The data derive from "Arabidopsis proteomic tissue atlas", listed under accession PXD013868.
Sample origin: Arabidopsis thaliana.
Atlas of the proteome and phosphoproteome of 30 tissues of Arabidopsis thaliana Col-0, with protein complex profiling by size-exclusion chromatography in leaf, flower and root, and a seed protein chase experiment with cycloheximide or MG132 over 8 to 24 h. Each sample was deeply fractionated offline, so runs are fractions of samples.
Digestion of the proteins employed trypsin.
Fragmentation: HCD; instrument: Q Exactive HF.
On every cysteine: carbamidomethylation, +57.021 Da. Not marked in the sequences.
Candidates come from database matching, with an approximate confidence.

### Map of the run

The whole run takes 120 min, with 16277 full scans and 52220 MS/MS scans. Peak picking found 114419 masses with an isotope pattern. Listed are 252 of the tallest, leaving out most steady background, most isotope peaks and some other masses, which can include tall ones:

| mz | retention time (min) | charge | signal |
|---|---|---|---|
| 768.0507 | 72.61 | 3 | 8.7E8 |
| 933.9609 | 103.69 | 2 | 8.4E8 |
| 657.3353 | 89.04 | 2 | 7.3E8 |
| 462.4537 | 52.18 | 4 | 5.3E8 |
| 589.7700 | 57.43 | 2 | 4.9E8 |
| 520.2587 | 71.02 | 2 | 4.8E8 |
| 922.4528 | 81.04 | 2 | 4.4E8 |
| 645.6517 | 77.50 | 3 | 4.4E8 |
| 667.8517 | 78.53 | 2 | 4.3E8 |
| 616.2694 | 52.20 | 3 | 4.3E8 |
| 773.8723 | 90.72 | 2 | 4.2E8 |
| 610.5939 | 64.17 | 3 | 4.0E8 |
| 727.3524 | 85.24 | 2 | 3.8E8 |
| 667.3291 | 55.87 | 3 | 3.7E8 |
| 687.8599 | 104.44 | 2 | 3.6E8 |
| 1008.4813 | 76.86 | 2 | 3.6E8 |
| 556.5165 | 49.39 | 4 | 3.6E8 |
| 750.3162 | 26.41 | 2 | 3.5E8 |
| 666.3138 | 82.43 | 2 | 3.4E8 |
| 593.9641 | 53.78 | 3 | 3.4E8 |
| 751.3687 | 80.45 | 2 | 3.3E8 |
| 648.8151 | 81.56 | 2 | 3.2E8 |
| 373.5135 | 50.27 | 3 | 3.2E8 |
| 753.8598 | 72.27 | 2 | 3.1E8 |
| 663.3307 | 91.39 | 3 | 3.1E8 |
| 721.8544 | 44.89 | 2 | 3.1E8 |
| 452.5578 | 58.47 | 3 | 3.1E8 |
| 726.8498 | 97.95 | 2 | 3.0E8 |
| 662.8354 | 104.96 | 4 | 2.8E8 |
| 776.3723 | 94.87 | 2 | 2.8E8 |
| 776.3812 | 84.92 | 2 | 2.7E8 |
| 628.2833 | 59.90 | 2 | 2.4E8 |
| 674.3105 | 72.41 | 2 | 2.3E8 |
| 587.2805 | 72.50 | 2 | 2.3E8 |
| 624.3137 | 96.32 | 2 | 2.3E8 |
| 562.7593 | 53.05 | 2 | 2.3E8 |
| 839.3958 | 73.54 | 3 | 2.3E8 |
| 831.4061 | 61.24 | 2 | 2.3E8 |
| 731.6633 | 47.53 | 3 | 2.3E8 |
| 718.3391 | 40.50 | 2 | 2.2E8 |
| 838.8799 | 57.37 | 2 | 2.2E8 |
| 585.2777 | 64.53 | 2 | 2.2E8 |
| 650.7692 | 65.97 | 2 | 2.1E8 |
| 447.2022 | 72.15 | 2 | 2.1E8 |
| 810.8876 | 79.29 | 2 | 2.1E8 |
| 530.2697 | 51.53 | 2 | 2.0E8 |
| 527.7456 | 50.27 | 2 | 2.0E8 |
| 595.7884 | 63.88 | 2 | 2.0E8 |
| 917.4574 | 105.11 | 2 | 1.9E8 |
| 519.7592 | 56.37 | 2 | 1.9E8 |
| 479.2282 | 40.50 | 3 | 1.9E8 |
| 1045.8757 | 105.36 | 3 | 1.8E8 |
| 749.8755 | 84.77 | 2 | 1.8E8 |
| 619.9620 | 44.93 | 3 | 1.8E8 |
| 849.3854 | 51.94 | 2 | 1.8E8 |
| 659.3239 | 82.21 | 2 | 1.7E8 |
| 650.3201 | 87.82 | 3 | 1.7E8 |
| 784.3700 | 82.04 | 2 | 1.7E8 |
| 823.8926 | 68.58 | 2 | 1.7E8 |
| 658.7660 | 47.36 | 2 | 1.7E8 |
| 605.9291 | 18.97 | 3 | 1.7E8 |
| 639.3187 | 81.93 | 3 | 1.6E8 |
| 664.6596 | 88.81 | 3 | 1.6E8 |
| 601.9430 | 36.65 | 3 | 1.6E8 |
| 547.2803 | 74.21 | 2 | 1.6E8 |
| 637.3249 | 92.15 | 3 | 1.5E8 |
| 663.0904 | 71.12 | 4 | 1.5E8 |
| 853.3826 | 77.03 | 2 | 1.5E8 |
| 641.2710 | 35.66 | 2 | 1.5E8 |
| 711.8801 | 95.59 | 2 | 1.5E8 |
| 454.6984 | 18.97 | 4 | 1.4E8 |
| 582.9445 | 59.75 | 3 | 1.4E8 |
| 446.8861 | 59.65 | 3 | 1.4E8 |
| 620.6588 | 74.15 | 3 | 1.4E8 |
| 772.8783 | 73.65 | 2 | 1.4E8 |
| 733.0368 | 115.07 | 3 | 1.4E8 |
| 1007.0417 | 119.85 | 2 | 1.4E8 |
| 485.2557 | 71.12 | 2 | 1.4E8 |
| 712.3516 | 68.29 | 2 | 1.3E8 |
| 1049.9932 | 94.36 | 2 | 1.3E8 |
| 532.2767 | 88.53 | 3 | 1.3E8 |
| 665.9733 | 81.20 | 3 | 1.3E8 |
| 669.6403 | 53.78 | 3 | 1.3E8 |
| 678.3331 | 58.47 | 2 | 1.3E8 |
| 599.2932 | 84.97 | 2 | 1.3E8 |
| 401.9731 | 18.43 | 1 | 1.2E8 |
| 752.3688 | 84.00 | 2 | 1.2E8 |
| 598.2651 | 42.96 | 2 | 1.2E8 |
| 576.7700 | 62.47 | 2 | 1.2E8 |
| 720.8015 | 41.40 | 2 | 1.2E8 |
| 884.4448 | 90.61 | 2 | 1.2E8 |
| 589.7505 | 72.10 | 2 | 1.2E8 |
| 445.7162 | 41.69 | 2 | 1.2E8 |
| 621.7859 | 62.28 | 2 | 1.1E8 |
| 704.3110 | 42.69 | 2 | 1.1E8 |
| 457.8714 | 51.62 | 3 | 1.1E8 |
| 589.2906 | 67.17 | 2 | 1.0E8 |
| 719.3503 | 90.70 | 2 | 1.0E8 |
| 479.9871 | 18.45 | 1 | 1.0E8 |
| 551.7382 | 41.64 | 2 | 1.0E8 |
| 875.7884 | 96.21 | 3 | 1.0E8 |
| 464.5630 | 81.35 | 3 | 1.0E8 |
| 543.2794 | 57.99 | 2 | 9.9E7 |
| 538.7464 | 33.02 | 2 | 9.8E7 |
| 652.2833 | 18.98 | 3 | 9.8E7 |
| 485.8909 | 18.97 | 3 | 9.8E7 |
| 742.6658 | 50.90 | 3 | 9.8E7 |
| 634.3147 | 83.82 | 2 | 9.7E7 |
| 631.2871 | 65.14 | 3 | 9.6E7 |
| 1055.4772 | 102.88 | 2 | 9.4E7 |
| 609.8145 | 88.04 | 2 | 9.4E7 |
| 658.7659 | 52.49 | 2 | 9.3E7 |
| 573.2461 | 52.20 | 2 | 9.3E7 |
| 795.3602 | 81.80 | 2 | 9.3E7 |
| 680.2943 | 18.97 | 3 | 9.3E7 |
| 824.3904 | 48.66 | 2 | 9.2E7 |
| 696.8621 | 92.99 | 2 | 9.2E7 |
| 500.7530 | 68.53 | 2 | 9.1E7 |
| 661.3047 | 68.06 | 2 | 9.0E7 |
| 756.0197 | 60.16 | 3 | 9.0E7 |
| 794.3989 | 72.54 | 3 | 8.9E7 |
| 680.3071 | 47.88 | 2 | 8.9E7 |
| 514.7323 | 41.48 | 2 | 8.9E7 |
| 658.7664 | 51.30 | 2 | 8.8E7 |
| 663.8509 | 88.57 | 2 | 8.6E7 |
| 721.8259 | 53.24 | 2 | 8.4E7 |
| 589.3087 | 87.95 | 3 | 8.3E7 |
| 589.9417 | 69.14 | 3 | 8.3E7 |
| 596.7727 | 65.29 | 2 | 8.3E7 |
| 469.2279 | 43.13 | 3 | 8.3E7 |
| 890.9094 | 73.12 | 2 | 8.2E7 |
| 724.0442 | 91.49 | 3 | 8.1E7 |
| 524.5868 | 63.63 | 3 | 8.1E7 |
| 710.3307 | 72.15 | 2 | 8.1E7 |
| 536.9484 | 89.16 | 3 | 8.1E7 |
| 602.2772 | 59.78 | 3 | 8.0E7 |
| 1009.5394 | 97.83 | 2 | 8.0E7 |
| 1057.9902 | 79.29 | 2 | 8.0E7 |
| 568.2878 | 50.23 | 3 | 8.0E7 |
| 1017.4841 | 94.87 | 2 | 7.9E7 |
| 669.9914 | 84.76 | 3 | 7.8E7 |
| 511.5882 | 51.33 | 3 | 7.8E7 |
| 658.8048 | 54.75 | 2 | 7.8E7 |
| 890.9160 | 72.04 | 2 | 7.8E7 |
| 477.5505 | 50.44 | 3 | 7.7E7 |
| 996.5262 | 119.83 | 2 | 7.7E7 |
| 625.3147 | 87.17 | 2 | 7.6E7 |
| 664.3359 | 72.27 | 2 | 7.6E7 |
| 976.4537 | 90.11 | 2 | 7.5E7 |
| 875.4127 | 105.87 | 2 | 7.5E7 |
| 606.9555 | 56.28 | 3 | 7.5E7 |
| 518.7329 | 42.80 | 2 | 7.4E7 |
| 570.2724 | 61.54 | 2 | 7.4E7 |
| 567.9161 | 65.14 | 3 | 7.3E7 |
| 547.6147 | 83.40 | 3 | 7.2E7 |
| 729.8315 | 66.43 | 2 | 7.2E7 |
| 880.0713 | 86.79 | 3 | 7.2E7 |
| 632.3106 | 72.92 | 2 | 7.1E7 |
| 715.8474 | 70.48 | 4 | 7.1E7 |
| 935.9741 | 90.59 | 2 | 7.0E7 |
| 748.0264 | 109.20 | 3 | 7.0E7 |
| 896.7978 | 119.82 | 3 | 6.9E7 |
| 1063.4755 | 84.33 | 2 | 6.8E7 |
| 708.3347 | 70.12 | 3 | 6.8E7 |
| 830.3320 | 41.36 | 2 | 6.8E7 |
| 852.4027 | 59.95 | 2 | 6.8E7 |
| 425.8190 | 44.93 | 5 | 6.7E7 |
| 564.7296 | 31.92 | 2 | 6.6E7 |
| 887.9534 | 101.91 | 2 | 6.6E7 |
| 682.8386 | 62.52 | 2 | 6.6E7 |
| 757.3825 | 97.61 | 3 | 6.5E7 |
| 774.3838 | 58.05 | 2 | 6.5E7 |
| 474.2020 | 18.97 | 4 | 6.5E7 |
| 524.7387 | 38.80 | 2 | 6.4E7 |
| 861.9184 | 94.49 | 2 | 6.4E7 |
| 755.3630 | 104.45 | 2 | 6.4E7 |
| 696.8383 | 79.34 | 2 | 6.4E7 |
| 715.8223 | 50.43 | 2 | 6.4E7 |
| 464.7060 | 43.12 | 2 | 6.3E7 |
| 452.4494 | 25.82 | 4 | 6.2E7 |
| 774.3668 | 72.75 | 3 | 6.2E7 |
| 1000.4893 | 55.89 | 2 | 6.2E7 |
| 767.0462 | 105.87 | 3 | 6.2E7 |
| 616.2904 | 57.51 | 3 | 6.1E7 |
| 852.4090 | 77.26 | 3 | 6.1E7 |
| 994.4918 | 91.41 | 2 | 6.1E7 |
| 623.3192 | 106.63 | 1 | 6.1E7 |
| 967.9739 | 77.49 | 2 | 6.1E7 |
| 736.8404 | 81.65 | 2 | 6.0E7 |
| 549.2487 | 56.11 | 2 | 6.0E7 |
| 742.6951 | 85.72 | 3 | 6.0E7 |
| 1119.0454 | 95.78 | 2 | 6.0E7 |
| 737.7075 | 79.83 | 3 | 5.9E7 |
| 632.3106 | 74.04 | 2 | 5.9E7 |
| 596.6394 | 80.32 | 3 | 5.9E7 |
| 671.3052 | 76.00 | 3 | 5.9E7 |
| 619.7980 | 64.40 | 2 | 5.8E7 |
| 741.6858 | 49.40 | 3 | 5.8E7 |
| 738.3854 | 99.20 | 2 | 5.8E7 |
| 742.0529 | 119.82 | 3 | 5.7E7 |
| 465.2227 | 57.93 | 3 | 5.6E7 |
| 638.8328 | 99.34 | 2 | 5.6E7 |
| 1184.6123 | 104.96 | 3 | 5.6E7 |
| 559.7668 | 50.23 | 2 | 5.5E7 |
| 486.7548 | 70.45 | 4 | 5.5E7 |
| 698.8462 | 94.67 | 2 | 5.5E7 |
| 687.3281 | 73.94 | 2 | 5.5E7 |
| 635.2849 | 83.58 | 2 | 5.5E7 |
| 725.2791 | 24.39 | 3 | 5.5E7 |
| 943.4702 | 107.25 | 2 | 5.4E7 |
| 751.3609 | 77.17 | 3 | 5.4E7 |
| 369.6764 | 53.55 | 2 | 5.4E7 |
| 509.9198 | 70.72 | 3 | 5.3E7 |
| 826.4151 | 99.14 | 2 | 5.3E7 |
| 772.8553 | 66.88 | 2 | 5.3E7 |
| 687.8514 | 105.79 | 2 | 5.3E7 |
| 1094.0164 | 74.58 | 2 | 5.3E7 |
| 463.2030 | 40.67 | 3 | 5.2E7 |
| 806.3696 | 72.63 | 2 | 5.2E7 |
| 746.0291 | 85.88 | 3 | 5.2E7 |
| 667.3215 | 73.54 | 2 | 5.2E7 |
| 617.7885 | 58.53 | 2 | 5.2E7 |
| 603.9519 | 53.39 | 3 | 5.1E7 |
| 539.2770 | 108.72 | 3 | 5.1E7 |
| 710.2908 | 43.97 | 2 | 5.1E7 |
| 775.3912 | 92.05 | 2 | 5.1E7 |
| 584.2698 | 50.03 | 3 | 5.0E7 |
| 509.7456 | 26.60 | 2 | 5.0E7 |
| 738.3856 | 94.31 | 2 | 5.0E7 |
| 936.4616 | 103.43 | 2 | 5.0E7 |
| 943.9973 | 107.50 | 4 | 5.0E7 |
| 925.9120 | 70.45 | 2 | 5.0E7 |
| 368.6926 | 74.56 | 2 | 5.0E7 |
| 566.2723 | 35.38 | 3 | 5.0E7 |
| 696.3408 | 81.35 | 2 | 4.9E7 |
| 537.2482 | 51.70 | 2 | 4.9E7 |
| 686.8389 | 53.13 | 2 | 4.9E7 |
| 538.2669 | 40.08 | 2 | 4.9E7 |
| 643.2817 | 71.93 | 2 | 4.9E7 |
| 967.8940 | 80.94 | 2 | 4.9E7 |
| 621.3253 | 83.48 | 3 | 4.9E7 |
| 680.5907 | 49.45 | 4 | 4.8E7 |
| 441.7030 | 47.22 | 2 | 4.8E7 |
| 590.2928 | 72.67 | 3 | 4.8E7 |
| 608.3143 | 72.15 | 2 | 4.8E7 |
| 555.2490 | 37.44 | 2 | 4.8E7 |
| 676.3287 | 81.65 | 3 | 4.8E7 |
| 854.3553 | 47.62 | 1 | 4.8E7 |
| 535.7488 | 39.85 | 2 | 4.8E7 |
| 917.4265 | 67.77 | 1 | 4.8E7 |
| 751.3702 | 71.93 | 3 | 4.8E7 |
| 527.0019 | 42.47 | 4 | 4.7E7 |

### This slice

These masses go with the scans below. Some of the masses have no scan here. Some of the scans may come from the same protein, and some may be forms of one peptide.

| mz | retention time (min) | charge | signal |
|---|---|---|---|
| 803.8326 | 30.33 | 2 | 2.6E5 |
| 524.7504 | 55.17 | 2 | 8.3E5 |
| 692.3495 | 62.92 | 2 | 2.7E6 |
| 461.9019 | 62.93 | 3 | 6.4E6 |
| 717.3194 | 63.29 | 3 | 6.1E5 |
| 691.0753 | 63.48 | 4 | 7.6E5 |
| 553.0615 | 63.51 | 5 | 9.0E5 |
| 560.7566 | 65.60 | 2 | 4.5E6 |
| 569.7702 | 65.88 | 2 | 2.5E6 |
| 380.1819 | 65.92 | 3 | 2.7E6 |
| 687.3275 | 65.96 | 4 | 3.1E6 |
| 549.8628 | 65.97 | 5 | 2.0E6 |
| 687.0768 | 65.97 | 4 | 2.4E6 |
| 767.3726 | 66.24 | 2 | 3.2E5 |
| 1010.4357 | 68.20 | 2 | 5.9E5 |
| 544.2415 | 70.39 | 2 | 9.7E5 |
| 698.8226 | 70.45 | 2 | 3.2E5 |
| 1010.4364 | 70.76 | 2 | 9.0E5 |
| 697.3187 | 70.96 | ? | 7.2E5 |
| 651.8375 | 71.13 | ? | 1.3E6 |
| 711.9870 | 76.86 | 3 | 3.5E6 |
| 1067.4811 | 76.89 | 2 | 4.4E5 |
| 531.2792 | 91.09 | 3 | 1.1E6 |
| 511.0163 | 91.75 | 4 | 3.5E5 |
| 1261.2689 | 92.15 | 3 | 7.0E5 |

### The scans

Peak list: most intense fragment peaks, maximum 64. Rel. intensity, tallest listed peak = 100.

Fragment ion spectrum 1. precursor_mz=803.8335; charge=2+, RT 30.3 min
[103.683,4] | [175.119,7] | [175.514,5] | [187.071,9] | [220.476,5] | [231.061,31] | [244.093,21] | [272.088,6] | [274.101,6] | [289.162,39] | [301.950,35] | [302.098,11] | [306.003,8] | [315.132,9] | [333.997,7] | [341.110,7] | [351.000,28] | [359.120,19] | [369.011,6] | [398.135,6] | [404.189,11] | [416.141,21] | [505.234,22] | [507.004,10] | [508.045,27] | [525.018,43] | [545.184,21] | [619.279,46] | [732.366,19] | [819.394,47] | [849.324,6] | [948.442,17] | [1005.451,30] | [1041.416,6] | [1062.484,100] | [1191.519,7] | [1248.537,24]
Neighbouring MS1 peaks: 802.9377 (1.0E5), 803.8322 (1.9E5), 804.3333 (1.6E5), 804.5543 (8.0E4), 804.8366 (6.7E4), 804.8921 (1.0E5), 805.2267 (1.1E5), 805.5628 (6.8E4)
Matches:
* DDAGGEGGESINTDNR, probability 0.99
From: WPP domain-interacting protein 1 (WIP1, Q8GXA4)
Fragment matches: y1 = 175.12; DA internal = 187.07; b2 = 231.06; DAG internal = 244.09; a3 = 274.10; y2 = 289.16; b3 = 302.10; AGGE internal = 315.13; b4-H2O = 341.11; b4 = 359.12; b5-H2O = 398.14; y3 = 404.19; b5 = 416.14; y4 = 505.23; b6 = 545.18; y5 = 619.28; y6 = 732.37; y7 = 819.39; y8 = 948.44; y9 = 1005.45; y10 = 1062.48; y11 = 1191.52; y12 = 1248.54

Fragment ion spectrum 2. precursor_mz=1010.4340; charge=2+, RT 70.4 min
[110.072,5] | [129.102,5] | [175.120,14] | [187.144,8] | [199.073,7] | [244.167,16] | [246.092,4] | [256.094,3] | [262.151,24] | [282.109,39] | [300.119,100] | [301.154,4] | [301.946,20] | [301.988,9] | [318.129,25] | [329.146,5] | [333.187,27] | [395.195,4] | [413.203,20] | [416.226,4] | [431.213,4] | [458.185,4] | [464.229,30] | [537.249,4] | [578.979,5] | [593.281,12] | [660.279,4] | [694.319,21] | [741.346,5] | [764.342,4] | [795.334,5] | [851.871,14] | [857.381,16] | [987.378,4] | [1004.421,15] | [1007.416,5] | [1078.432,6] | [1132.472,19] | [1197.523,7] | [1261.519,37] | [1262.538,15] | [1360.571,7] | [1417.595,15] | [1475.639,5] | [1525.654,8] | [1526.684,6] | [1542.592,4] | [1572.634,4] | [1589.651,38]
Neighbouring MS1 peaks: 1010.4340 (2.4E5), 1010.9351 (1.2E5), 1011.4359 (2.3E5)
Matches:
* DTTLN(deam)GGVEQM(ox)YTEMASR, probability 0.95
From: Large ribosomal subunit protein eL20x (RPL18AC, Q9LUD4)
Fragment matches: y1 = 175.12; b2-H2O = 199.07; y2 = 262.15; b3-H2O = 300.12; b3 = 318.13; N(deam)GGV internal = 329.15; y3 = 333.19; b4-H2O = 413.20; b4 = 431.21; y4 = 464.23; y5 = 593.28; b7 = 660.28; y6 = 694.32; b8-H2O = 741.35; y14++ = 795.33; y15++ = 851.87; y7 = 857.38; y8-NH3 = 987.38; y8 = 1004.42; y9 = 1132.47; y10-CH4SO = 1197.52; y10 = 1261.52; y11 = 1360.57; y12 = 1417.60; y14-CH4SO = 1525.65; y14-NH3 = 1572.63; y14 = 1589.65

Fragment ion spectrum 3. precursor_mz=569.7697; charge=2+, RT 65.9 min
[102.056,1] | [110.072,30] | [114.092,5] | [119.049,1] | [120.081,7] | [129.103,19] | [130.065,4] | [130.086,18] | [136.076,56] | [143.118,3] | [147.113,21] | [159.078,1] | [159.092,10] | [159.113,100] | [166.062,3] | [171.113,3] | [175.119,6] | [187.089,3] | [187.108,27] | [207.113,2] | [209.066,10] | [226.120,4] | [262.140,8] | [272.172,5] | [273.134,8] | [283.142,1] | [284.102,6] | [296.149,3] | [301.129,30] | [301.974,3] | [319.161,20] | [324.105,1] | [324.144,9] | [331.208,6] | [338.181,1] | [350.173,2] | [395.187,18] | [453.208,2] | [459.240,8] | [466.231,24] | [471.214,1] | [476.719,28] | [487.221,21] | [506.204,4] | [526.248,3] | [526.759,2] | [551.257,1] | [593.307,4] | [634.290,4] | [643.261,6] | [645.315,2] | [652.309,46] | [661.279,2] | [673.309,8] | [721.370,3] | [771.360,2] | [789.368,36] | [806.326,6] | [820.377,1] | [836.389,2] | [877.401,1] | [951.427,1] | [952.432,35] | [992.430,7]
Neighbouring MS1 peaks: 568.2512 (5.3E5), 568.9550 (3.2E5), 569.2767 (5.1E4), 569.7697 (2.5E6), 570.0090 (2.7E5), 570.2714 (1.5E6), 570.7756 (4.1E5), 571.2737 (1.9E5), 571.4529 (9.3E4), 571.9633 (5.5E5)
Matches:
* SVYHWFGDK, probability 0.99
From: Uncharacterized protein (A0MDP5)
Fragment matches: immonium H = 110.07; immonium F = 120.08; y1-H2O = 129.10; y1-NH3 = 130.09; immonium Y = 136.08; y1 = 147.11; immonium W = 159.09; a2 = 159.11; b2 = 187.11; y2 = 262.14; YH-CO internal = 273.13; HW-CO internal = 296.15; YH internal = 301.13; y3 = 319.16; HW internal = 324.14; b3 = 350.17; y6++ = 395.19; y4 = 466.23; HWF internal = 471.21; y7++ = 476.72; WFGD internal = 506.20; y8++ = 526.25; a5 = 645.32; y5 = 652.31; b5 = 673.31; y6-H2O = 771.36; y6 = 789.37; b6 = 820.38; b7 = 877.40; y7 = 952.43; b8 = 992.43

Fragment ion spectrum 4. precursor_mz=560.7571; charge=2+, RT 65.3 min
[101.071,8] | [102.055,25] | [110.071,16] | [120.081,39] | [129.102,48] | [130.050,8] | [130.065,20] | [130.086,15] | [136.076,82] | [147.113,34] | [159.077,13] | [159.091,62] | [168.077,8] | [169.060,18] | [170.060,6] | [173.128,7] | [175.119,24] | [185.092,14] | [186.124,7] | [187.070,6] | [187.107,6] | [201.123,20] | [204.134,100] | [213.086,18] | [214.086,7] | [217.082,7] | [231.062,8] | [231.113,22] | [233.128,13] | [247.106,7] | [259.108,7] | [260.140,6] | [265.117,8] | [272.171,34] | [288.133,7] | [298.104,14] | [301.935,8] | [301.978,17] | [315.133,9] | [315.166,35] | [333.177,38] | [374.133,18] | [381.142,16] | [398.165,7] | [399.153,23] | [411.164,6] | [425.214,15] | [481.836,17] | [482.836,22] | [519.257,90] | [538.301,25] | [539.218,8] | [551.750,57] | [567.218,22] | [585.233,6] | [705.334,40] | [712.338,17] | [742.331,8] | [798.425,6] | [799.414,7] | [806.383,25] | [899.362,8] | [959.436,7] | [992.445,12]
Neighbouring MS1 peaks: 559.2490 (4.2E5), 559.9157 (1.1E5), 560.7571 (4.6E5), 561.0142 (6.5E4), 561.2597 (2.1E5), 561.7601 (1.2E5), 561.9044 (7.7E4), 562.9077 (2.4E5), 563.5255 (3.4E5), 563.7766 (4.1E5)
Matches:
* QGETWWEGK, probability 0.99
From: Protein LIKE EARLY STARVATION, chloroplastic (LESV, Q5EAH9)
Fragment matches: a1 = 101.07; immonium E = 102.06; y1-H2O = 129.10; y1-NH3 = 130.09; y1 = 147.11; GE-CO internal = 159.08; immonium W = 159.09; b2-H2O = 168.08; b2-NH3 = 169.06; y2-H2O = 186.12; GE internal = 187.07; y2-NH3 = 187.11; y2 = 204.13; TW-CO internal = 260.14; TW internal = 288.13; b3-NH3 = 298.10; b3 = 315.13; y3-H2O = 315.17; y3 = 333.18; b4-H2O = 398.17; b4-NH3 = 399.15; y4 = 519.26; precursor-H2O++ = 551.75; b5-NH3 = 585.23; y5 = 705.33; y6 = 806.38; b7-H2O = 899.36; y8 = 992.45

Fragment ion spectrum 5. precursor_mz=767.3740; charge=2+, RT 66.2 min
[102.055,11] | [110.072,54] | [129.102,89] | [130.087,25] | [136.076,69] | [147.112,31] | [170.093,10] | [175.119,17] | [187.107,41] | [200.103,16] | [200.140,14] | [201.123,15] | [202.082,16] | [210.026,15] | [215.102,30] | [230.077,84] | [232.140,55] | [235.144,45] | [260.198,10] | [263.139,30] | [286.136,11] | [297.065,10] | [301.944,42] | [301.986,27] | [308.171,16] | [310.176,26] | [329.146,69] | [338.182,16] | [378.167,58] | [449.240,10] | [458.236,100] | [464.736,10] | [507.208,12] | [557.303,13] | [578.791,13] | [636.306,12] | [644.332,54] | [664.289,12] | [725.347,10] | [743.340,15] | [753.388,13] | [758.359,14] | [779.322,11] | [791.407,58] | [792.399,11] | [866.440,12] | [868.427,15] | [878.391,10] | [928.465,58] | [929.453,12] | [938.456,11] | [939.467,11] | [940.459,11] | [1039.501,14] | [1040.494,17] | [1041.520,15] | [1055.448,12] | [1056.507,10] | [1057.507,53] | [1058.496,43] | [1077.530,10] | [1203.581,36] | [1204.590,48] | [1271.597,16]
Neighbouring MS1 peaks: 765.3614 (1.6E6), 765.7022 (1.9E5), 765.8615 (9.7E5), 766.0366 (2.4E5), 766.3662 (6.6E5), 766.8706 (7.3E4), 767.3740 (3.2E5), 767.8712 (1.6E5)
Matches:
* YVDVEHFSVPQ(deam)GR, probability 0.98
From: Protein DUF642 L-GALACTONO-1,4-LACTONE-RESPONSIVE GENE 2 (DGR2, Q94F20) (or a close relative)
Fragment matches: immonium E = 102.06; immonium H = 110.07; immonium Y = 136.08; y1 = 175.12; SV internal = 187.11; VD internal = 215.10; y2 = 232.14; a2 = 235.14; b2 = 263.14; b3 = 378.17; y4 = 458.24; y8++ = 464.74; y5 = 557.30; y10++ = 578.79; y11++ = 636.31; y6 = 644.33; b6 = 743.34; precursor-H2O++ = 758.36; y7 = 791.41; y8 = 928.47; y9-H2O = 1039.50; y9 = 1057.51; b9-H2O = 1058.50; y11 = 1271.60

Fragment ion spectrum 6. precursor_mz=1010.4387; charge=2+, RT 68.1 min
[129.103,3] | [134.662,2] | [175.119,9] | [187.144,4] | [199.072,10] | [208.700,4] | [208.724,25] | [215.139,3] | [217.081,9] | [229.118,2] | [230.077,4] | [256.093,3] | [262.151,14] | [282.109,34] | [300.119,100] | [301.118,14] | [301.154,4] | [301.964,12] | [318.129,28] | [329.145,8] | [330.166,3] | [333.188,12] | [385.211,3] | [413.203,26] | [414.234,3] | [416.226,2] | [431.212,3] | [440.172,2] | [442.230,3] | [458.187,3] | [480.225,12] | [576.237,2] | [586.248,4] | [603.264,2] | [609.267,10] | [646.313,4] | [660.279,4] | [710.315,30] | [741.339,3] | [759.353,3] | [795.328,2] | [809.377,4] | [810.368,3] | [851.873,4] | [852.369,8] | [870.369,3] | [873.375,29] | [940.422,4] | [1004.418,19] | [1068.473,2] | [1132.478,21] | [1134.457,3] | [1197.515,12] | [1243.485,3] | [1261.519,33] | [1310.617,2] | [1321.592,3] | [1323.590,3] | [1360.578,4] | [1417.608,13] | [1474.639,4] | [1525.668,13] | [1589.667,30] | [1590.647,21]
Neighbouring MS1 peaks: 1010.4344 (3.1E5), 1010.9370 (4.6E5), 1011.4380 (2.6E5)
Same precursor as scan 2, but 2 min earlier. A modification may sit on another residue here, which would move the fragments between the two sites. Recurring here: scan 2's y8, y9, y10, y11, y12, y14, y14++ and y15++.
Matches:
* DTTLN(deam)GGVEQMYTEM(ox)ASR, probability 0.99
From: Large ribosomal subunit protein eL20x (RPL18AC, Q9LUD4)
Fragment matches: y1 = 175.12; TL-CO internal = 187.14; b2-H2O = 199.07; TL internal = 215.14; b2 = 217.08; LN(deam) internal = 229.12; N(deam)GG internal = 230.08; y2 = 262.15; b3-H2O = 300.12; b3 = 318.13; N(deam)GGV internal = 329.15; TLN(deam) internal = 330.17; y3 = 333.19; b4-H2O = 413.20; y4-CH4SO = 416.23; b4 = 431.21; y4 = 480.23; b6 = 603.26; y5 = 609.27; y6-CH4SO = 646.31; b7 = 660.28; y6 = 710.32; b8-H2O = 741.34; b8 = 759.35; y14++ = 795.33; y7-CH4SO = 809.38; y15++ = 851.87; y15++ isotope = 852.37; y7 = 873.38; y8-CH4SO = 940.42; y8 = 1004.42; y9-CH4SO = 1068.47; y9 = 1132.48; y10-CH4SO = 1197.52; y10 = 1261.52; y11 = 1360.58; y12 = 1417.61; y13 = 1474.64; y14-CH4SO = 1525.67; y14 = 1589.67

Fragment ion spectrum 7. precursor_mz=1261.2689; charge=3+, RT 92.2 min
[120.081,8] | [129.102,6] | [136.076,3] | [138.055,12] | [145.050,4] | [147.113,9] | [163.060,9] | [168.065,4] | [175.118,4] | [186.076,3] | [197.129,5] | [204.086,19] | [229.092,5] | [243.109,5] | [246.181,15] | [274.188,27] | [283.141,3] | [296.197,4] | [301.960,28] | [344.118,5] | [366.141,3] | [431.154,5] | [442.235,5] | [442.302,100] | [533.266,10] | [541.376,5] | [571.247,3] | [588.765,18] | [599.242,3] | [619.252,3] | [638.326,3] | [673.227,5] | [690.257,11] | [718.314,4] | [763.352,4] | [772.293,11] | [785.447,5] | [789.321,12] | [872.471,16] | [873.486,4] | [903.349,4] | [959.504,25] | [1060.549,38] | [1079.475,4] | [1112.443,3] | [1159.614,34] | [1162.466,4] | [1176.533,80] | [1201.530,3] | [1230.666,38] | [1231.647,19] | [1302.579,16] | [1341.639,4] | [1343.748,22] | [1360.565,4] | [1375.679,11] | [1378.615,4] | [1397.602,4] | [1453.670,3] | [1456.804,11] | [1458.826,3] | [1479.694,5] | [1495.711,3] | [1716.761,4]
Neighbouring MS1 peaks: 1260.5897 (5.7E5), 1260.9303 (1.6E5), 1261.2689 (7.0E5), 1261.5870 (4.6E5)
Matches:
* NNDSCVVSGDETVEKNEEGCVILAVTSSDEVPVVK as its M+3 isotope, probability 0.95
From: Mitochondrial import inner membrane translocase subunit TIM50 (At3g29760, Q9LRQ0)
Fragment matches: y1-H2O = 129.10; y1 = 147.11; VP internal = 197.13; b2 = 229.09; y2 = 246.18; VPV internal = 296.20; b3 = 344.12; b4 = 431.15; y4 = 442.30; y5 = 541.38; b6-NH3 = 673.23; b6 = 690.26; b7-NH3 = 772.29; y7 = 785.45; b7 = 789.32; y8 = 872.47; y9 = 959.50; y10 = 1060.55; b20++ = 1112.44; y11 = 1159.61; y12 = 1230.67; y13 = 1343.75; y14 = 1456.80; y28++ = 1495.71

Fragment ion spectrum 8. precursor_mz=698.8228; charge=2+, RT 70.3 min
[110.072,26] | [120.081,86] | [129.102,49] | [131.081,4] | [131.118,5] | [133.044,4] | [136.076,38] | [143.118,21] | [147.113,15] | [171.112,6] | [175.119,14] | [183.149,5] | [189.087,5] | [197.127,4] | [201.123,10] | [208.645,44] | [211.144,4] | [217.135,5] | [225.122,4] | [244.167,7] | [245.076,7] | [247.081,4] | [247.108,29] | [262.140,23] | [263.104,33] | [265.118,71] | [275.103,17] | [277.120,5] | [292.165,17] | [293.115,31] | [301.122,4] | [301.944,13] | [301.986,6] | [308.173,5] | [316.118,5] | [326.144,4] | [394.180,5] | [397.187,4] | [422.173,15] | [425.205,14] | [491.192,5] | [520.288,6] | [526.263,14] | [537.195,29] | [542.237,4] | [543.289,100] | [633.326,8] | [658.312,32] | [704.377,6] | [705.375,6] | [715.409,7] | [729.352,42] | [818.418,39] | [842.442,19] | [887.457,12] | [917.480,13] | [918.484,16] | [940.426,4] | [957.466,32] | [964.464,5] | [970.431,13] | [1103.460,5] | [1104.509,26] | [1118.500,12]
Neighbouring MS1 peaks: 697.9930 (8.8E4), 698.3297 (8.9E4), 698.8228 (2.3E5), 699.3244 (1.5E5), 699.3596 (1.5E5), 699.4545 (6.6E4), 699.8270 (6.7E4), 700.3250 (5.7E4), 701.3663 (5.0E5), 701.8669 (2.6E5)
Matches:
* EYFDLADPNNAK, probability 0.99
From: hypothetical protein (AT9943_LOCUS23186, A0A7G2FN03)
Fragment matches: immonium F = 120.08; y1-H2O = 129.10; immonium Y = 136.08; y1 = 147.11; y2-NH3 = 201.12; FD internal = 263.10; a2 = 265.12; b2-H2O = 275.10; b2 = 293.12; PNN internal = 326.14; PNNA internal = 397.19; b3-H2O = 422.17; y5-NH3 = 526.26; b4-H2O = 537.20; y5 = 543.29; y6 = 658.31; y7 = 729.35; y8 = 842.44; y9-NH3 = 940.43; y9 = 957.47

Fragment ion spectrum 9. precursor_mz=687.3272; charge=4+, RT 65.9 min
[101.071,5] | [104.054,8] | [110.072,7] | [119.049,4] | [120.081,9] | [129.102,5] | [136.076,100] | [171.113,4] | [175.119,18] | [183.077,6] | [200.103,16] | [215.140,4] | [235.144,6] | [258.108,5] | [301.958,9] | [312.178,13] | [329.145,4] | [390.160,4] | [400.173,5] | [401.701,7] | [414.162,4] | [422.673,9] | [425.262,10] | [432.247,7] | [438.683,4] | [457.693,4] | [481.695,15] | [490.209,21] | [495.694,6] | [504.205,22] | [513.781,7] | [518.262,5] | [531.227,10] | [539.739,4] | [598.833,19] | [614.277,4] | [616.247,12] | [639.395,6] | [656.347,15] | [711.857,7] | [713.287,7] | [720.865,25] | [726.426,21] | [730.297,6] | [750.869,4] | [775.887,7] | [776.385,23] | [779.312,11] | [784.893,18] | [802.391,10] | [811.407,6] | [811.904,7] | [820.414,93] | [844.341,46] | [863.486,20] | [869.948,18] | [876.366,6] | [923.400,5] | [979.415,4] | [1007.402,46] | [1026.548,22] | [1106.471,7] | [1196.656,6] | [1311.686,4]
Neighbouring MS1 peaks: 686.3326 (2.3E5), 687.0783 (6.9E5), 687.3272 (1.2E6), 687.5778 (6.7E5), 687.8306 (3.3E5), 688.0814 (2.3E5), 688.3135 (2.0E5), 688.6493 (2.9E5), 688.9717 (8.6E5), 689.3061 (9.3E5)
Matches:
* MPHGGSYNYVAQEDGIYHSTLIHR as its M+1 isotope, probability 0.99
From: S-protein homolog (AT9943_LOCUS1000, A0A7G2DSI3)
Fragment matches: immonium Q = 101.07; immonium M = 104.05; immonium H = 110.07; immonium Y = 136.08; VA internal = 171.11; y1 = 175.12; AQ internal = 200.10; TL internal = 215.14; QE internal = 258.11; y2 = 312.18; AQE internal = 329.15; b8-NH3++ = 414.16; b8++ = 422.67; y3 = 425.26; y7++ = 432.25; b9-NH3++ = 495.69; b9++ = 504.21; y8++ = 513.78; y10++ = 598.83; y5 = 639.40; y11++ = 656.35; y12-H2O++ = 711.86; y12++ = 720.87; y6 = 726.43; b7 = 730.30; y13-H2O++ = 775.89; y13-NH3++ = 776.39; y13++ = 784.89; y14-H2O++ = 811.41; y14-NH3++ = 811.90; y14++ = 820.41; b8 = 844.34; y7 = 863.49; y15++ = 869.95; a9 = 979.42; b9 = 1007.40; y8 = 1026.55; b10 = 1106.47; y10 = 1196.66; y11 = 1311.69

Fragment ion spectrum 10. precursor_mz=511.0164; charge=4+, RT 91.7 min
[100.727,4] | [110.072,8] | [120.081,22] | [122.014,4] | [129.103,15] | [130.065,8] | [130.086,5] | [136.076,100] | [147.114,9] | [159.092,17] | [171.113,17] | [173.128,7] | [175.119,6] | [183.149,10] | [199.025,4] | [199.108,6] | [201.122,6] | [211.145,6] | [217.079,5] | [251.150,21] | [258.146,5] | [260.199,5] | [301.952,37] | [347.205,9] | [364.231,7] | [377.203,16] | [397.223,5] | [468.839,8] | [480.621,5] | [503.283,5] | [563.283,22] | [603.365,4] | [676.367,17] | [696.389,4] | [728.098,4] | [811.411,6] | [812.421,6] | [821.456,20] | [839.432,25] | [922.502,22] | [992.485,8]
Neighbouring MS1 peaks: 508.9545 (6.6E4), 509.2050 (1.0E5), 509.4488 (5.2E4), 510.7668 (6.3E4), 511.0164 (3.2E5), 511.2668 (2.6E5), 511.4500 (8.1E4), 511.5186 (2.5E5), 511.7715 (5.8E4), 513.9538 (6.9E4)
Matches:
* KHSEFISYPIYLWTEK, probability 0.90
From: Heat shock protein 90-1 (HSP90-1, P27323)
Fragment matches: immonium H = 110.07; immonium F = 120.08; y1-H2O = 129.10; y1-NH3 = 130.09; immonium Y = 136.08; y1 = 147.11; immonium W = 159.09; IS-CO internal = 173.13; PI-CO internal = 183.15; IS internal = 201.12; PI internal = 211.15; y2-H2O = 258.15; y3 = 377.20; y4 = 563.28; y5 = 676.37; b7-H2O = 811.41; y6 = 839.43; b8 = 992.49

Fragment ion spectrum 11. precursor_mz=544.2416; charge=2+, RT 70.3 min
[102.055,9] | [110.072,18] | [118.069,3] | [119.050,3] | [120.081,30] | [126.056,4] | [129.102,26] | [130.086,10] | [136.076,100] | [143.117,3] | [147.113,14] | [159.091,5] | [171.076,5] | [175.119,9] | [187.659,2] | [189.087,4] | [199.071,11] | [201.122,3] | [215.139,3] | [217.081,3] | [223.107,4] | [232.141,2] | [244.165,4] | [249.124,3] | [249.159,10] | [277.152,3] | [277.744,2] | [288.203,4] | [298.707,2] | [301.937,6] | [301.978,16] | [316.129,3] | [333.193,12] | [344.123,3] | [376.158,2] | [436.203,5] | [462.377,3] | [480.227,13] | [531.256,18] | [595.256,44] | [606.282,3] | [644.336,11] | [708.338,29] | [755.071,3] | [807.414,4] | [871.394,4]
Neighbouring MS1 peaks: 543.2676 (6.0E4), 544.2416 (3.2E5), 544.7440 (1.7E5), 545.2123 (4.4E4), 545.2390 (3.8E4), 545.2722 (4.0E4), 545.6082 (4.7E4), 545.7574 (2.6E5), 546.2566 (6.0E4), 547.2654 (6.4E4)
Matches:
* ESYLDM(ox)WK, probability 0.99
From: Protein LIKE EARLY STARVATION, chloroplastic (LESV, Q5EAH9)
Fragment matches: a1 = 102.06; y1-H2O = 129.10; y1-NH3 = 130.09; immonium Y = 136.08; y1 = 147.11; immonium W = 159.09; a2 = 189.09; b2-H2O = 199.07; b2 = 217.08; YL-CO internal = 249.16; YL internal = 277.15; y2 = 333.19; y6++ = 436.20; y3 = 480.23; y4-CH4SO = 531.26; y4 = 595.26; y5-CH4SO = 644.34; y5 = 708.34; y6 = 871.39

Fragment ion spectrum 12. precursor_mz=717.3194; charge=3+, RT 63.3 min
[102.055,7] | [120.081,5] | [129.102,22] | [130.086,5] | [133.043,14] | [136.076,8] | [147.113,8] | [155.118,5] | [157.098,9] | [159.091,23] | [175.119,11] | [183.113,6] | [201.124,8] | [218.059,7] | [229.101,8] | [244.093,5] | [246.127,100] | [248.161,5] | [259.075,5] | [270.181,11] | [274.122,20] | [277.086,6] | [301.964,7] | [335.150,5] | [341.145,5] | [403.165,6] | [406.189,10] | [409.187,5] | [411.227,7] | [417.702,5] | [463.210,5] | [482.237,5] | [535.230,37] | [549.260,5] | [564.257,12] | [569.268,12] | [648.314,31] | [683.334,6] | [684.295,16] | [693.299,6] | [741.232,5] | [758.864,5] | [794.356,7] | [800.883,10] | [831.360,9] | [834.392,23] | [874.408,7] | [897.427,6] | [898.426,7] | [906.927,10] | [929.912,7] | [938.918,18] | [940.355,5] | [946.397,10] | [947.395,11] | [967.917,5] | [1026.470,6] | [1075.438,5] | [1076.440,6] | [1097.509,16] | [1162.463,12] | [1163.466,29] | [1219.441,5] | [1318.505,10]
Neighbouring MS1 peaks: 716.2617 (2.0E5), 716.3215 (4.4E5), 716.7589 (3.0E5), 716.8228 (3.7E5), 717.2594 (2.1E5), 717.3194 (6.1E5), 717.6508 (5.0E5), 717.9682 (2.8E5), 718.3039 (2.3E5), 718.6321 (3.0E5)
Matches:
* CIEM(ox)FNEIAENKEDYTK, probability 0.99
From: Heat shock protein 90-1 (HSP90-1, P27323)
Fragment matches: immonium E = 102.06; immonium F = 120.08; y1-H2O = 129.10; y1-NH3 = 130.09; a1 = 133.04; immonium Y = 136.08; y1 = 147.11; a2 = 246.13; y2 = 248.16; b2 = 274.12; b3 = 403.17; y3 = 411.23; y9++ = 549.26; y13++ = 800.88; y7 = 897.43; y7 isotope = 898.43; y15-H2O++ = 929.91; y15++ = 938.92; b7 = 940.36; y8 = 1026.47; y9 = 1097.51
Likely interfering peptide: GCEECPKNEDVWLEACR (3+, m/z 717.97): y1 = 175.12; b2 = 218.06; y2 = 335.15; y3 = 406.19; y4 = 535.23; y5 = 648.31; y6 = 834.39; b10 = 1219.44; b11 = 1318.51

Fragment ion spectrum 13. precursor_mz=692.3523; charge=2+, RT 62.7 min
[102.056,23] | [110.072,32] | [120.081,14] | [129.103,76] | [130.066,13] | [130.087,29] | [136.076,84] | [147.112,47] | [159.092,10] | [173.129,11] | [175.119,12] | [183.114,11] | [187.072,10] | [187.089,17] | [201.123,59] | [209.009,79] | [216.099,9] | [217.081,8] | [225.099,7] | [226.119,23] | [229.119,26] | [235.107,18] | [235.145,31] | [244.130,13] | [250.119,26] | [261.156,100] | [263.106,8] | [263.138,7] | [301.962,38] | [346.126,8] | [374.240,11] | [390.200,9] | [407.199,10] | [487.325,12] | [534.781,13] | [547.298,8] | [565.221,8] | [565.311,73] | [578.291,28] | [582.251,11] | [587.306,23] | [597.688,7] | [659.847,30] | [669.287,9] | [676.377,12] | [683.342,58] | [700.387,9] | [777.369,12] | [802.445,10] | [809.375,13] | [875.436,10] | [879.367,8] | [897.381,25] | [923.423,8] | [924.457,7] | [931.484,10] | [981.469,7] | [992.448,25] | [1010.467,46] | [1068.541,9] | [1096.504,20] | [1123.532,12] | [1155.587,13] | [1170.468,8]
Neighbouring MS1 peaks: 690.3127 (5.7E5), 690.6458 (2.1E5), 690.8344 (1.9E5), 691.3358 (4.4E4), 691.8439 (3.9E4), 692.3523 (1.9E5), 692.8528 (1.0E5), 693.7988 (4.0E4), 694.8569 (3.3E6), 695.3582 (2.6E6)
Matches:
* EVSHEWELINK, probability 0.99
From: Heat shock protein 90-1 (HSP90-1, P27323)
Fragment matches: a1 = 102.06; immonium H = 110.07; y1-H2O = 129.10; y1-NH3 = 130.09; y1 = 147.11; immonium W = 159.09; a2 = 201.12; SH internal = 225.10; b2 = 229.12; y2-NH3 = 244.13; y2 = 261.16; y3 = 374.24; y4 = 487.33; y8++ = 534.78; y9++ = 578.29; b5 = 582.25; precursor-H2O++ = 683.34; y6 = 802.45; b7-H2O = 879.37; b7 = 897.38; y7 = 931.48; b8-H2O = 992.45; b8 = 1010.47; y8 = 1068.54; b9 = 1123.53; y9 = 1155.59

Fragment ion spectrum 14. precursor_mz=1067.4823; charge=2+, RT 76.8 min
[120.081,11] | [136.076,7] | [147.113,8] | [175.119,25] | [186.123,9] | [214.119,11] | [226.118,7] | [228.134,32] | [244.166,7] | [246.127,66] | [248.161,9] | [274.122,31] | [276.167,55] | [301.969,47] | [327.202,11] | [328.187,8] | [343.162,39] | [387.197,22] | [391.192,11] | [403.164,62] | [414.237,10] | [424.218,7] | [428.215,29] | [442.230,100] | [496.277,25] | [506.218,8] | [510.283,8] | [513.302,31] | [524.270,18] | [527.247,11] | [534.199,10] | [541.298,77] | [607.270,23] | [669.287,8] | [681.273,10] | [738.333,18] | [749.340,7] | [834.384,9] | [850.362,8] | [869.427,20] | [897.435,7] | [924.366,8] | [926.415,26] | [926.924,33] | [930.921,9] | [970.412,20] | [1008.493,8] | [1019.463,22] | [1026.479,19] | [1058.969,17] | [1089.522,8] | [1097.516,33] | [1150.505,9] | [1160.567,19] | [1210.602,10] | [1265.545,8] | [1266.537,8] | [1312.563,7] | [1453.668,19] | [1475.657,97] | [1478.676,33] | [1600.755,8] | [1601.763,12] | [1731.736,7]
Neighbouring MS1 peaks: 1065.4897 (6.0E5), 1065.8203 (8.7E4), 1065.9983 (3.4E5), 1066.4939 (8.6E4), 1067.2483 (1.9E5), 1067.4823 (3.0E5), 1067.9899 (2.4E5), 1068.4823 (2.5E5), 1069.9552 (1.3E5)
Compared with scan 12, this peptide measures about 15.99 Da lighter. Shared peaks include that scan's b2, b3, y1, y2, y7, y8 and y9. Moved by the same mass, divided by the ion's charge: that scan's b7 to 924.37, y15++ to 930.92.
Matches:
* CIEMFNEIAENKEDYTK, probability 0.99
From: Heat shock protein 90-1 (HSP90-1, P27323)
Fragment matches: immonium F = 120.08; immonium Y = 136.08; y1 = 147.11; a2 = 246.13; y2 = 248.16; b2 = 274.12; b3 = 403.16; NEIA internal = 428.22; b4 = 534.20; b5 = 681.27; y7 = 897.44; b7 = 924.37; y15++ = 930.92; y8 = 1026.48; precursor-NH3++ = 1058.97; y9 = 1097.52; y10 = 1210.60; y12 = 1453.67; y13 = 1600.76; y13 isotope = 1601.76

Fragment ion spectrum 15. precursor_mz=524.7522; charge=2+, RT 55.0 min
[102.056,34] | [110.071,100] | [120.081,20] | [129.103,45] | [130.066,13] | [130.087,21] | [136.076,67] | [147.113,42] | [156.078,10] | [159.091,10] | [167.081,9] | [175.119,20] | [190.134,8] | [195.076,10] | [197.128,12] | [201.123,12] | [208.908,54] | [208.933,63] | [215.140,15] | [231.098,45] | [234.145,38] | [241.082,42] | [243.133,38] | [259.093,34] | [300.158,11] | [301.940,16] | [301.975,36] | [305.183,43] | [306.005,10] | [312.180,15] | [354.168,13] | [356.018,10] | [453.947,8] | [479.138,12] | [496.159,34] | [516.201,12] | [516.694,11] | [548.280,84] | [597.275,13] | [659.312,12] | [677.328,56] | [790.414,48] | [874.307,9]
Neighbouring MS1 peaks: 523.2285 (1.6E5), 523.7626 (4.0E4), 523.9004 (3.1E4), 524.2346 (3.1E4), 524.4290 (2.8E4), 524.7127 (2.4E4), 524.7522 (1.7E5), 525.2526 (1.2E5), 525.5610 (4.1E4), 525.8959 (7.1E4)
Matches:
* EELEGWASK, probability 0.99
From: Nitrate reductase [NADH] 1 (NIA1, P11832)
Fragment matches: a1 = 102.06; y1-H2O = 129.10; y1-NH3 = 130.09; y1 = 147.11; immonium W = 159.09; EL-CO internal = 215.14; a2 = 231.10; y2 = 234.15; b2-H2O = 241.08; EL internal = 243.13; b2 = 259.09; LEG internal = 300.16; y3 = 305.18; b3-H2O = 354.17; y5 = 548.28; y6-H2O = 659.31; y6 = 677.33; y7 = 790.41

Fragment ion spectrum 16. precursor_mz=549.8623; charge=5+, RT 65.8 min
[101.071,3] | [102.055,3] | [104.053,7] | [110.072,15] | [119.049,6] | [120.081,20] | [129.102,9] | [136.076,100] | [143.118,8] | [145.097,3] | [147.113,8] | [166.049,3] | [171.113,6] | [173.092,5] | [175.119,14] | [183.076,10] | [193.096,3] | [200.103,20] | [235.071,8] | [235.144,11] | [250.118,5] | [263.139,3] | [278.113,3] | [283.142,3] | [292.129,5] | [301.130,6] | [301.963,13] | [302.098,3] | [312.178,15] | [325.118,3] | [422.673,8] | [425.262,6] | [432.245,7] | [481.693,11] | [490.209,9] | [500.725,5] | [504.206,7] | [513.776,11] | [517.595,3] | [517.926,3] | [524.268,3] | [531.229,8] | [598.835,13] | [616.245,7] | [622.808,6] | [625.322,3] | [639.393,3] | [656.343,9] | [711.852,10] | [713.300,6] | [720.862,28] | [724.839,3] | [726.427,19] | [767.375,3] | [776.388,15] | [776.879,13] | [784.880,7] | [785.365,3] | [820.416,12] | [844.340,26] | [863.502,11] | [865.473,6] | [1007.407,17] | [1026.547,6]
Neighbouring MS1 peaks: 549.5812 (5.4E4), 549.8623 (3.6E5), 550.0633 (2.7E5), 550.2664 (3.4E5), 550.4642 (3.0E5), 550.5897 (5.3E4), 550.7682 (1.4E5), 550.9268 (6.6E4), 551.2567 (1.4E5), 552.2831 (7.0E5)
Matches:
* MPHGGSYNYVAQEDGIYHSTLIHR, probability 0.99
From: S-protein homolog (AT9943_LOCUS1000, A0A7G2DSI3)
Fragment matches: immonium Q = 101.07; immonium E = 102.06; immonium M = 104.05; immonium H = 110.07; immonium Y = 136.08; VA-CO internal = 143.12; VA internal = 171.11; y1 = 175.12; AQ internal = 200.10; YV-CO internal = 235.14; YN-CO internal = 250.12; YV internal = 263.14; YN internal = 278.11; YH internal = 301.13; EDG internal = 302.10; y2 = 312.18; b8++ = 422.67; y3 = 425.26; y7++ = 432.25; b9++ = 504.21; y8++ = 513.78; y10++ = 598.84; y5 = 639.39; y11++ = 656.34; y12-H2O++ = 711.85; y12++ = 720.86; y6 = 726.43; y13-NH3++ = 776.39; y14++ = 820.42; b8 = 844.34; b9 = 1007.41; y8 = 1026.55

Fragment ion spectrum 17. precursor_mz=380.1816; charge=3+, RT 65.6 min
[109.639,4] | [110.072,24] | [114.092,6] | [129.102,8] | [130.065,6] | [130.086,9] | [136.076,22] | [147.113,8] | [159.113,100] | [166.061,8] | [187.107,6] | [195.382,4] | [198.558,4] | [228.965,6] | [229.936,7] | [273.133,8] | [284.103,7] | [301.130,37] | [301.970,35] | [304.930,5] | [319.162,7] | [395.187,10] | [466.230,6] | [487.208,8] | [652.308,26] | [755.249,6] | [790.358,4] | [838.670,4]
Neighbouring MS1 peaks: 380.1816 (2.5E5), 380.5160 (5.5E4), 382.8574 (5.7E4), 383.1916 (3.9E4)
Same neutral mass as scan 3, at another charge and at about the same time. The peaks in common include that scan's b2, y1, y3, y4, y5 and y6++.
Matches:
* SVYHWFGDK, probability 0.99
From: Uncharacterized protein (A0MDP5)
Fragment matches: immonium H = 110.07; y1-H2O = 129.10; y1-NH3 = 130.09; immonium Y = 136.08; y1 = 147.11; a2 = 159.11; b2 = 187.11; YH-CO internal = 273.13; YH internal = 301.13; y3 = 319.16; y6++ = 395.19; y4 = 466.23; YHW internal = 487.21; y5 = 652.31

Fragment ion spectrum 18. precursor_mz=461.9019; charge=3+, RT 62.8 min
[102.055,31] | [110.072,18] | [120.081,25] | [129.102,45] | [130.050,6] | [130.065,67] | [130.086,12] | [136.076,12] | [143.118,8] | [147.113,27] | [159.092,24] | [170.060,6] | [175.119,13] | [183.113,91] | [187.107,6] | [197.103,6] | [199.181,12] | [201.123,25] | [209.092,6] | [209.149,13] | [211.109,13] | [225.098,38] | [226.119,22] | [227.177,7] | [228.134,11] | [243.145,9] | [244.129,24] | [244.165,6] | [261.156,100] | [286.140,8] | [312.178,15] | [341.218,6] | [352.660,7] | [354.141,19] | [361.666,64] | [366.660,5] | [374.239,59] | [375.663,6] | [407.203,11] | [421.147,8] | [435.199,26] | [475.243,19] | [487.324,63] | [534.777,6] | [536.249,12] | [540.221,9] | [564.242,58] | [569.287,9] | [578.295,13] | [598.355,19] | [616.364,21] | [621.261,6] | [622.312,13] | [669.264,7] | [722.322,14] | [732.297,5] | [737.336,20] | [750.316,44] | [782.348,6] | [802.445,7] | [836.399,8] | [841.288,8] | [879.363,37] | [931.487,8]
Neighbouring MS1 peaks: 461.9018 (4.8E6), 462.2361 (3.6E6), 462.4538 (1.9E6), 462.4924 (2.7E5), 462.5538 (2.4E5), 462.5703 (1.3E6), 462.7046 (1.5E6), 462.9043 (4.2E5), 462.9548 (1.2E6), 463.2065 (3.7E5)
The same neutral mass as scan 13, in a different charge state and at about the same time. Recurring here: that scan's y1, y2, y3, y4, y6, y7, y8++ and y9++.
Matches:
* EVSHEWELINK, probability 0.99
From: Heat shock protein 90-1 (HSP90-1, P27323)
Fragment matches: a1 = 102.06; immonium H = 110.07; y1-H2O = 129.10; y1-NH3 = 130.09; y1 = 147.11; immonium W = 159.09; VS internal = 187.11; SH-CO internal = 197.10; LI-CO internal = 199.18; a2 = 201.12; b2-H2O = 211.11; SH internal = 225.10; LI internal = 227.18; IN internal = 228.13; y2-H2O = 243.15; y2-NH3 = 244.13; y4++ = 244.17; y2 = 261.16; LIN internal = 341.22; SHE internal = 354.14; y3 = 374.24; b6-H2O++ = 375.66; b4-H2O = 435.20; y4 = 487.32; y8++ = 534.78; SHEW internal = 540.22; b5-H2O = 564.24; y9-H2O++ = 569.29; y9++ = 578.30; y5-H2O = 598.36; y5 = 616.36; b6-H2O = 750.32; y6 = 802.45; b7-H2O = 879.36; y7 = 931.49
Likely interfering peptide: CENHNADVAVDFYHR (4+, m/z 462.45): y1 = 175.12; y2 = 312.18; y3 = 475.24; y4 = 622.31; y5 = 737.34; y6 = 836.40; b7 = 841.29

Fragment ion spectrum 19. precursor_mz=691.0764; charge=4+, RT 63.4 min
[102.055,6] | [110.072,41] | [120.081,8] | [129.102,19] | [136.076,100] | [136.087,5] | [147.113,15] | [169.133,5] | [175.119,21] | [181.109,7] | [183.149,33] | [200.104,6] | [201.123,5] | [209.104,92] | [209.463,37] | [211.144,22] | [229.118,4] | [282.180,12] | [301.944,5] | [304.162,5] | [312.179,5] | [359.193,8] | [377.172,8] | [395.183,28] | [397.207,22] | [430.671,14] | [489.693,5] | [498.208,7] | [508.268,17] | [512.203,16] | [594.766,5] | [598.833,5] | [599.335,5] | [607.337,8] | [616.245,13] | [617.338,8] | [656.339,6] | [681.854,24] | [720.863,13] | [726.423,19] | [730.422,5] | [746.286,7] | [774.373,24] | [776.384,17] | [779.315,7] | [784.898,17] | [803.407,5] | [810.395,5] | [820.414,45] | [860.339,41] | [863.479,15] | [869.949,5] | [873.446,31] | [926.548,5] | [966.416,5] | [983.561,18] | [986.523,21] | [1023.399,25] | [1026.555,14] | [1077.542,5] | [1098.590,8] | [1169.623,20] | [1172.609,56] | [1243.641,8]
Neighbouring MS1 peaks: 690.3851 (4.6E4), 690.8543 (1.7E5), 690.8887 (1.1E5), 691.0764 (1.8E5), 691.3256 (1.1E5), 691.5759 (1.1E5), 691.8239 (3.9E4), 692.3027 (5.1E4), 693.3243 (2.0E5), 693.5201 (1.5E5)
Compared with scan 16, this peptide measures about 16.00 Da heavier. Recurring here: that scan's y1, y2, y6, y8, y10++, y11++, y12++ and y14++. Shifted by that mass, divided by the ion's charge: scan 16's b8 to 860.34, b8++ to 430.67, b9 to 1023.40, b9++ to 512.20.
Matches:
* M(ox)PHGGSYNYVAQEDGIYHSTLIHR, probability 0.99
From: S-protein homolog (AT9943_LOCUS1000, A0A7G2DSI3)
Fragment matches: immonium E = 102.06; immonium H = 110.07; immonium Y = 136.08; y1 = 175.12; y2 = 312.18; b8++ = 430.67; b9++ = 512.20; y10++ = 598.83; y10++ isotope = 599.34; y11++ = 656.34; y12++ = 720.86; y6 = 726.42; b7 = 746.29; y13-NH3++ = 776.38; y13++ = 784.90; y14++ = 820.41; b8 = 860.34; y7 = 863.48; y15++ = 869.95; b9 = 1023.40; y8 = 1026.56
Likely interfering peptide: HAWIVGNGLEER (2+, m/z 690.85): b2 = 209.10; y2 = 304.16; b3 = 395.18; b4 = 508.27; b5 = 607.34; y7 = 774.37; y8 = 873.45; y9 = 986.52; b10 = 1077.54; y10 = 1172.61; y11 = 1243.64

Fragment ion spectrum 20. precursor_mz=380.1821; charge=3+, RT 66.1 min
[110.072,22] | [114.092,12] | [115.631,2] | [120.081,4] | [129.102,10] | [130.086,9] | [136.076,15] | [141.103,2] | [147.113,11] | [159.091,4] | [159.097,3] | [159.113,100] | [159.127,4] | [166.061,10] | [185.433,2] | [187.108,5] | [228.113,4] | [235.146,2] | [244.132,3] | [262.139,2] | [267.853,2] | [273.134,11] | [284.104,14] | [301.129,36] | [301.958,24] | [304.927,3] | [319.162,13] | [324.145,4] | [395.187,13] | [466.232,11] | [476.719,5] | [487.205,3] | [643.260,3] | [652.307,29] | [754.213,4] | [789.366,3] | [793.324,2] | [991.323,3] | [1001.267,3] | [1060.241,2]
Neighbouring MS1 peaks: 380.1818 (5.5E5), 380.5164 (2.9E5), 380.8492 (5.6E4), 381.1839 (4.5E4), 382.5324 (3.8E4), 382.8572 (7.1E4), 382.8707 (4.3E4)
Same neutral mass as scan 3, at another charge and at about the same time. Shared peaks include scan 3's y1, y2, y3, y4, y5, y6, y6++ and y7++.
Matches:
* SVYHWFGDK, probability 0.99
From: Uncharacterized protein (A0MDP5)
Fragment matches: immonium H = 110.07; immonium F = 120.08; y1-H2O = 129.10; y1-NH3 = 130.09; immonium Y = 136.08; y1 = 147.11; immonium W = 159.09; a2 = 159.11; b2 = 187.11; y2-H2O = 244.13; y2 = 262.14; YH-CO internal = 273.13; YH internal = 301.13; y3 = 319.16; HW internal = 324.15; y6++ = 395.19; y4 = 466.23; y7++ = 476.72; YHW internal = 487.21; y5 = 652.31; y6 = 789.37

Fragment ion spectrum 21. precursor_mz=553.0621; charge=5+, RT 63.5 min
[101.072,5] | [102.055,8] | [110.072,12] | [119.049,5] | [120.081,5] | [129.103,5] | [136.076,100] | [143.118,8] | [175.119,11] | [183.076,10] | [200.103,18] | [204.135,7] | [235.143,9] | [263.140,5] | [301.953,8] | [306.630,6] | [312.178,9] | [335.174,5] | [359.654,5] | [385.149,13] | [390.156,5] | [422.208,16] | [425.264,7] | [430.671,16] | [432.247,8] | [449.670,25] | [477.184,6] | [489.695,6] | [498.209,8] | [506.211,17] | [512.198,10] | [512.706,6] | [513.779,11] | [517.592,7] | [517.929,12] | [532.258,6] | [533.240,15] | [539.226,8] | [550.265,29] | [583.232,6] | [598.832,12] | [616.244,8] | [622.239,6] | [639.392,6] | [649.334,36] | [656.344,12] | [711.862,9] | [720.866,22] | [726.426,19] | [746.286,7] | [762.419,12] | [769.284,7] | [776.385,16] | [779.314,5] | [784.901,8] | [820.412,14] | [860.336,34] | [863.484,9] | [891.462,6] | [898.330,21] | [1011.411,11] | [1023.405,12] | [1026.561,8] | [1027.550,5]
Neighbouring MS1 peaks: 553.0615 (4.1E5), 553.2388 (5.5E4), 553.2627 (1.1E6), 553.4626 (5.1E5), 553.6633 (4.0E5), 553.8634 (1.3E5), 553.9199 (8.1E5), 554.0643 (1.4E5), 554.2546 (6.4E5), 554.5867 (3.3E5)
Same neutral mass as scan 19, at another charge and at about the same time. The peaks in common include scan 19's y6, y7, y8, y10++, y11++, y12++, y13++ and y14++.
Matches:
* M(ox)PHGGSYNYVAQEDGIYHSTLIHR, probability 0.99
From: S-protein homolog (AT9943_LOCUS1000, A0A7G2DSI3)
Fragment matches: immonium Q = 101.07; immonium E = 102.06; immonium H = 110.07; immonium Y = 136.08; y1 = 175.12; AQ internal = 200.10; YV-CO internal = 235.14; YV internal = 263.14; y2 = 312.18; y3 = 425.26; b8++ = 430.67; y7++ = 432.25; b9++ = 512.20; y8++ = 513.78; b6 = 583.23; y10++ = 598.83; y5 = 639.39; y11++ = 656.34; y12-H2O++ = 711.86; y12++ = 720.87; y6 = 726.43; b7 = 746.29; y13-NH3++ = 776.39; y13++ = 784.90; y14++ = 820.41; b8 = 860.34; y7 = 863.48; b9 = 1023.41; y8 = 1026.56
Likely interfering peptide: DHHSYEELVQSMGK (3+, m/z 553.92): y2 = 204.14; y3 = 335.17; y4 = 422.21; b4 = 477.18; y5 = 550.27; y6 = 649.33; y7 = 762.42; y8 = 891.46; b7 = 898.33; b8 = 1011.41

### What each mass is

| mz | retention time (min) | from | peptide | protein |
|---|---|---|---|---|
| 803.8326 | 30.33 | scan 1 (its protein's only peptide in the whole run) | DDAGGEGGESINTDNR | WIP1 (rests on one peptide) |
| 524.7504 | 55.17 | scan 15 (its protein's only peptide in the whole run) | EELEGWASK | NIA1 (rests on one peptide) |
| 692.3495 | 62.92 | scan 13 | EVSHEWELINK | HSP90-1 |
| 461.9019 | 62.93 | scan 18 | EVSHEWELINK | HSP90-1 |
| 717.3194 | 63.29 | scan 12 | CIEM(ox)FNEIAENKEDYTK | HSP90-1 |
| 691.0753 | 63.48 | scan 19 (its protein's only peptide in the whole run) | M(ox)PHGGSYNYVAQEDGIYHSTLIHR | S-protein homolog (A0A7G2DSI3) (rests on one peptide) |
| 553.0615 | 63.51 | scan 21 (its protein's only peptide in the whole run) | M(ox)PHGGSYNYVAQEDGIYHSTLIHR | S-protein homolog (A0A7G2DSI3) (rests on one peptide) |
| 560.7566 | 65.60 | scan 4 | QGETWWEGK | LESV |
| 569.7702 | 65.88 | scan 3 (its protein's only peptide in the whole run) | SVYHWFGDK | Uncharacterized protein (A0MDP5) (rests on one peptide) |
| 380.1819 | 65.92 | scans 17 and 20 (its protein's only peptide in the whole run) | SVYHWFGDK | Uncharacterized protein (A0MDP5) (rests on one peptide) |
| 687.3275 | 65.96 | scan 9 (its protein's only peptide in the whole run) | MPHGGSYNYVAQEDGIYHSTLIHR as its M+1 isotope | S-protein homolog (A0A7G2DSI3) (rests on one peptide) |
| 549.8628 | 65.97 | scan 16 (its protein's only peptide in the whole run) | MPHGGSYNYVAQEDGIYHSTLIHR | S-protein homolog (A0A7G2DSI3) (rests on one peptide) |
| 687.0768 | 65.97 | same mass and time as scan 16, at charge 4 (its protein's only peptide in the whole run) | MPHGGSYNYVAQEDGIYHSTLIHR | S-protein homolog (A0A7G2DSI3) (rests on one peptide) |
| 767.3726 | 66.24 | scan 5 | YVDVEHFSVPQ(deam)GR | DGR2 (or a close relative) |
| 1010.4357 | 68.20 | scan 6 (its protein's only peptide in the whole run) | DTTLN(deam)GGVEQMYTEM(ox)ASR | RPL18AC (rests on one peptide) |
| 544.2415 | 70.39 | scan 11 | ESYLDM(ox)WK | LESV |
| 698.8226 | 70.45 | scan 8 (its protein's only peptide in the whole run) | EYFDLADPNNAK | hypothetical protein (A0A7G2FN03) (rests on one peptide) |
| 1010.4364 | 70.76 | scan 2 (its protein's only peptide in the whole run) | DTTLN(deam)GGVEQM(ox)YTEMASR | RPL18AC (rests on one peptide) |
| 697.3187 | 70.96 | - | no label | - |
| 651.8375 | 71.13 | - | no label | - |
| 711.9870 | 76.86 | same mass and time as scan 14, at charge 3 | CIEMFNEIAENKEDYTK | HSP90-1 |
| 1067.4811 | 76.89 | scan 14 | CIEMFNEIAENKEDYTK | HSP90-1 |
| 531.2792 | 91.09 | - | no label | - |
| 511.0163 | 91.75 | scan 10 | KHSEFISYPIYLWTEK | HSP90-1 |
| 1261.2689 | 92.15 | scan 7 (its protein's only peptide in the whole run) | NNDSCVVSGDETVEKNEEGCVILAVTSSDEVPVVK as its M+3 isotope | Mitochondrial import inner membrane translocase subunit TIM50 (Q9LRQ0) (rests on one peptide) |

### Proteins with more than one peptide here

- Scans 4 and 11: 2 peptides of Protein LIKE EARLY STARVATION, chloroplastic (LESV, Q5EAH9). These scans cover residues 63-70 and 501-509 of its 578 residues.
- Scans 10, 12, 13, 14 and 18: 3 peptides of Heat shock protein 90-1 (HSP90-1, P27323). These scans cover residues 197-212, 254-264 and 392-408 of its 700 residues.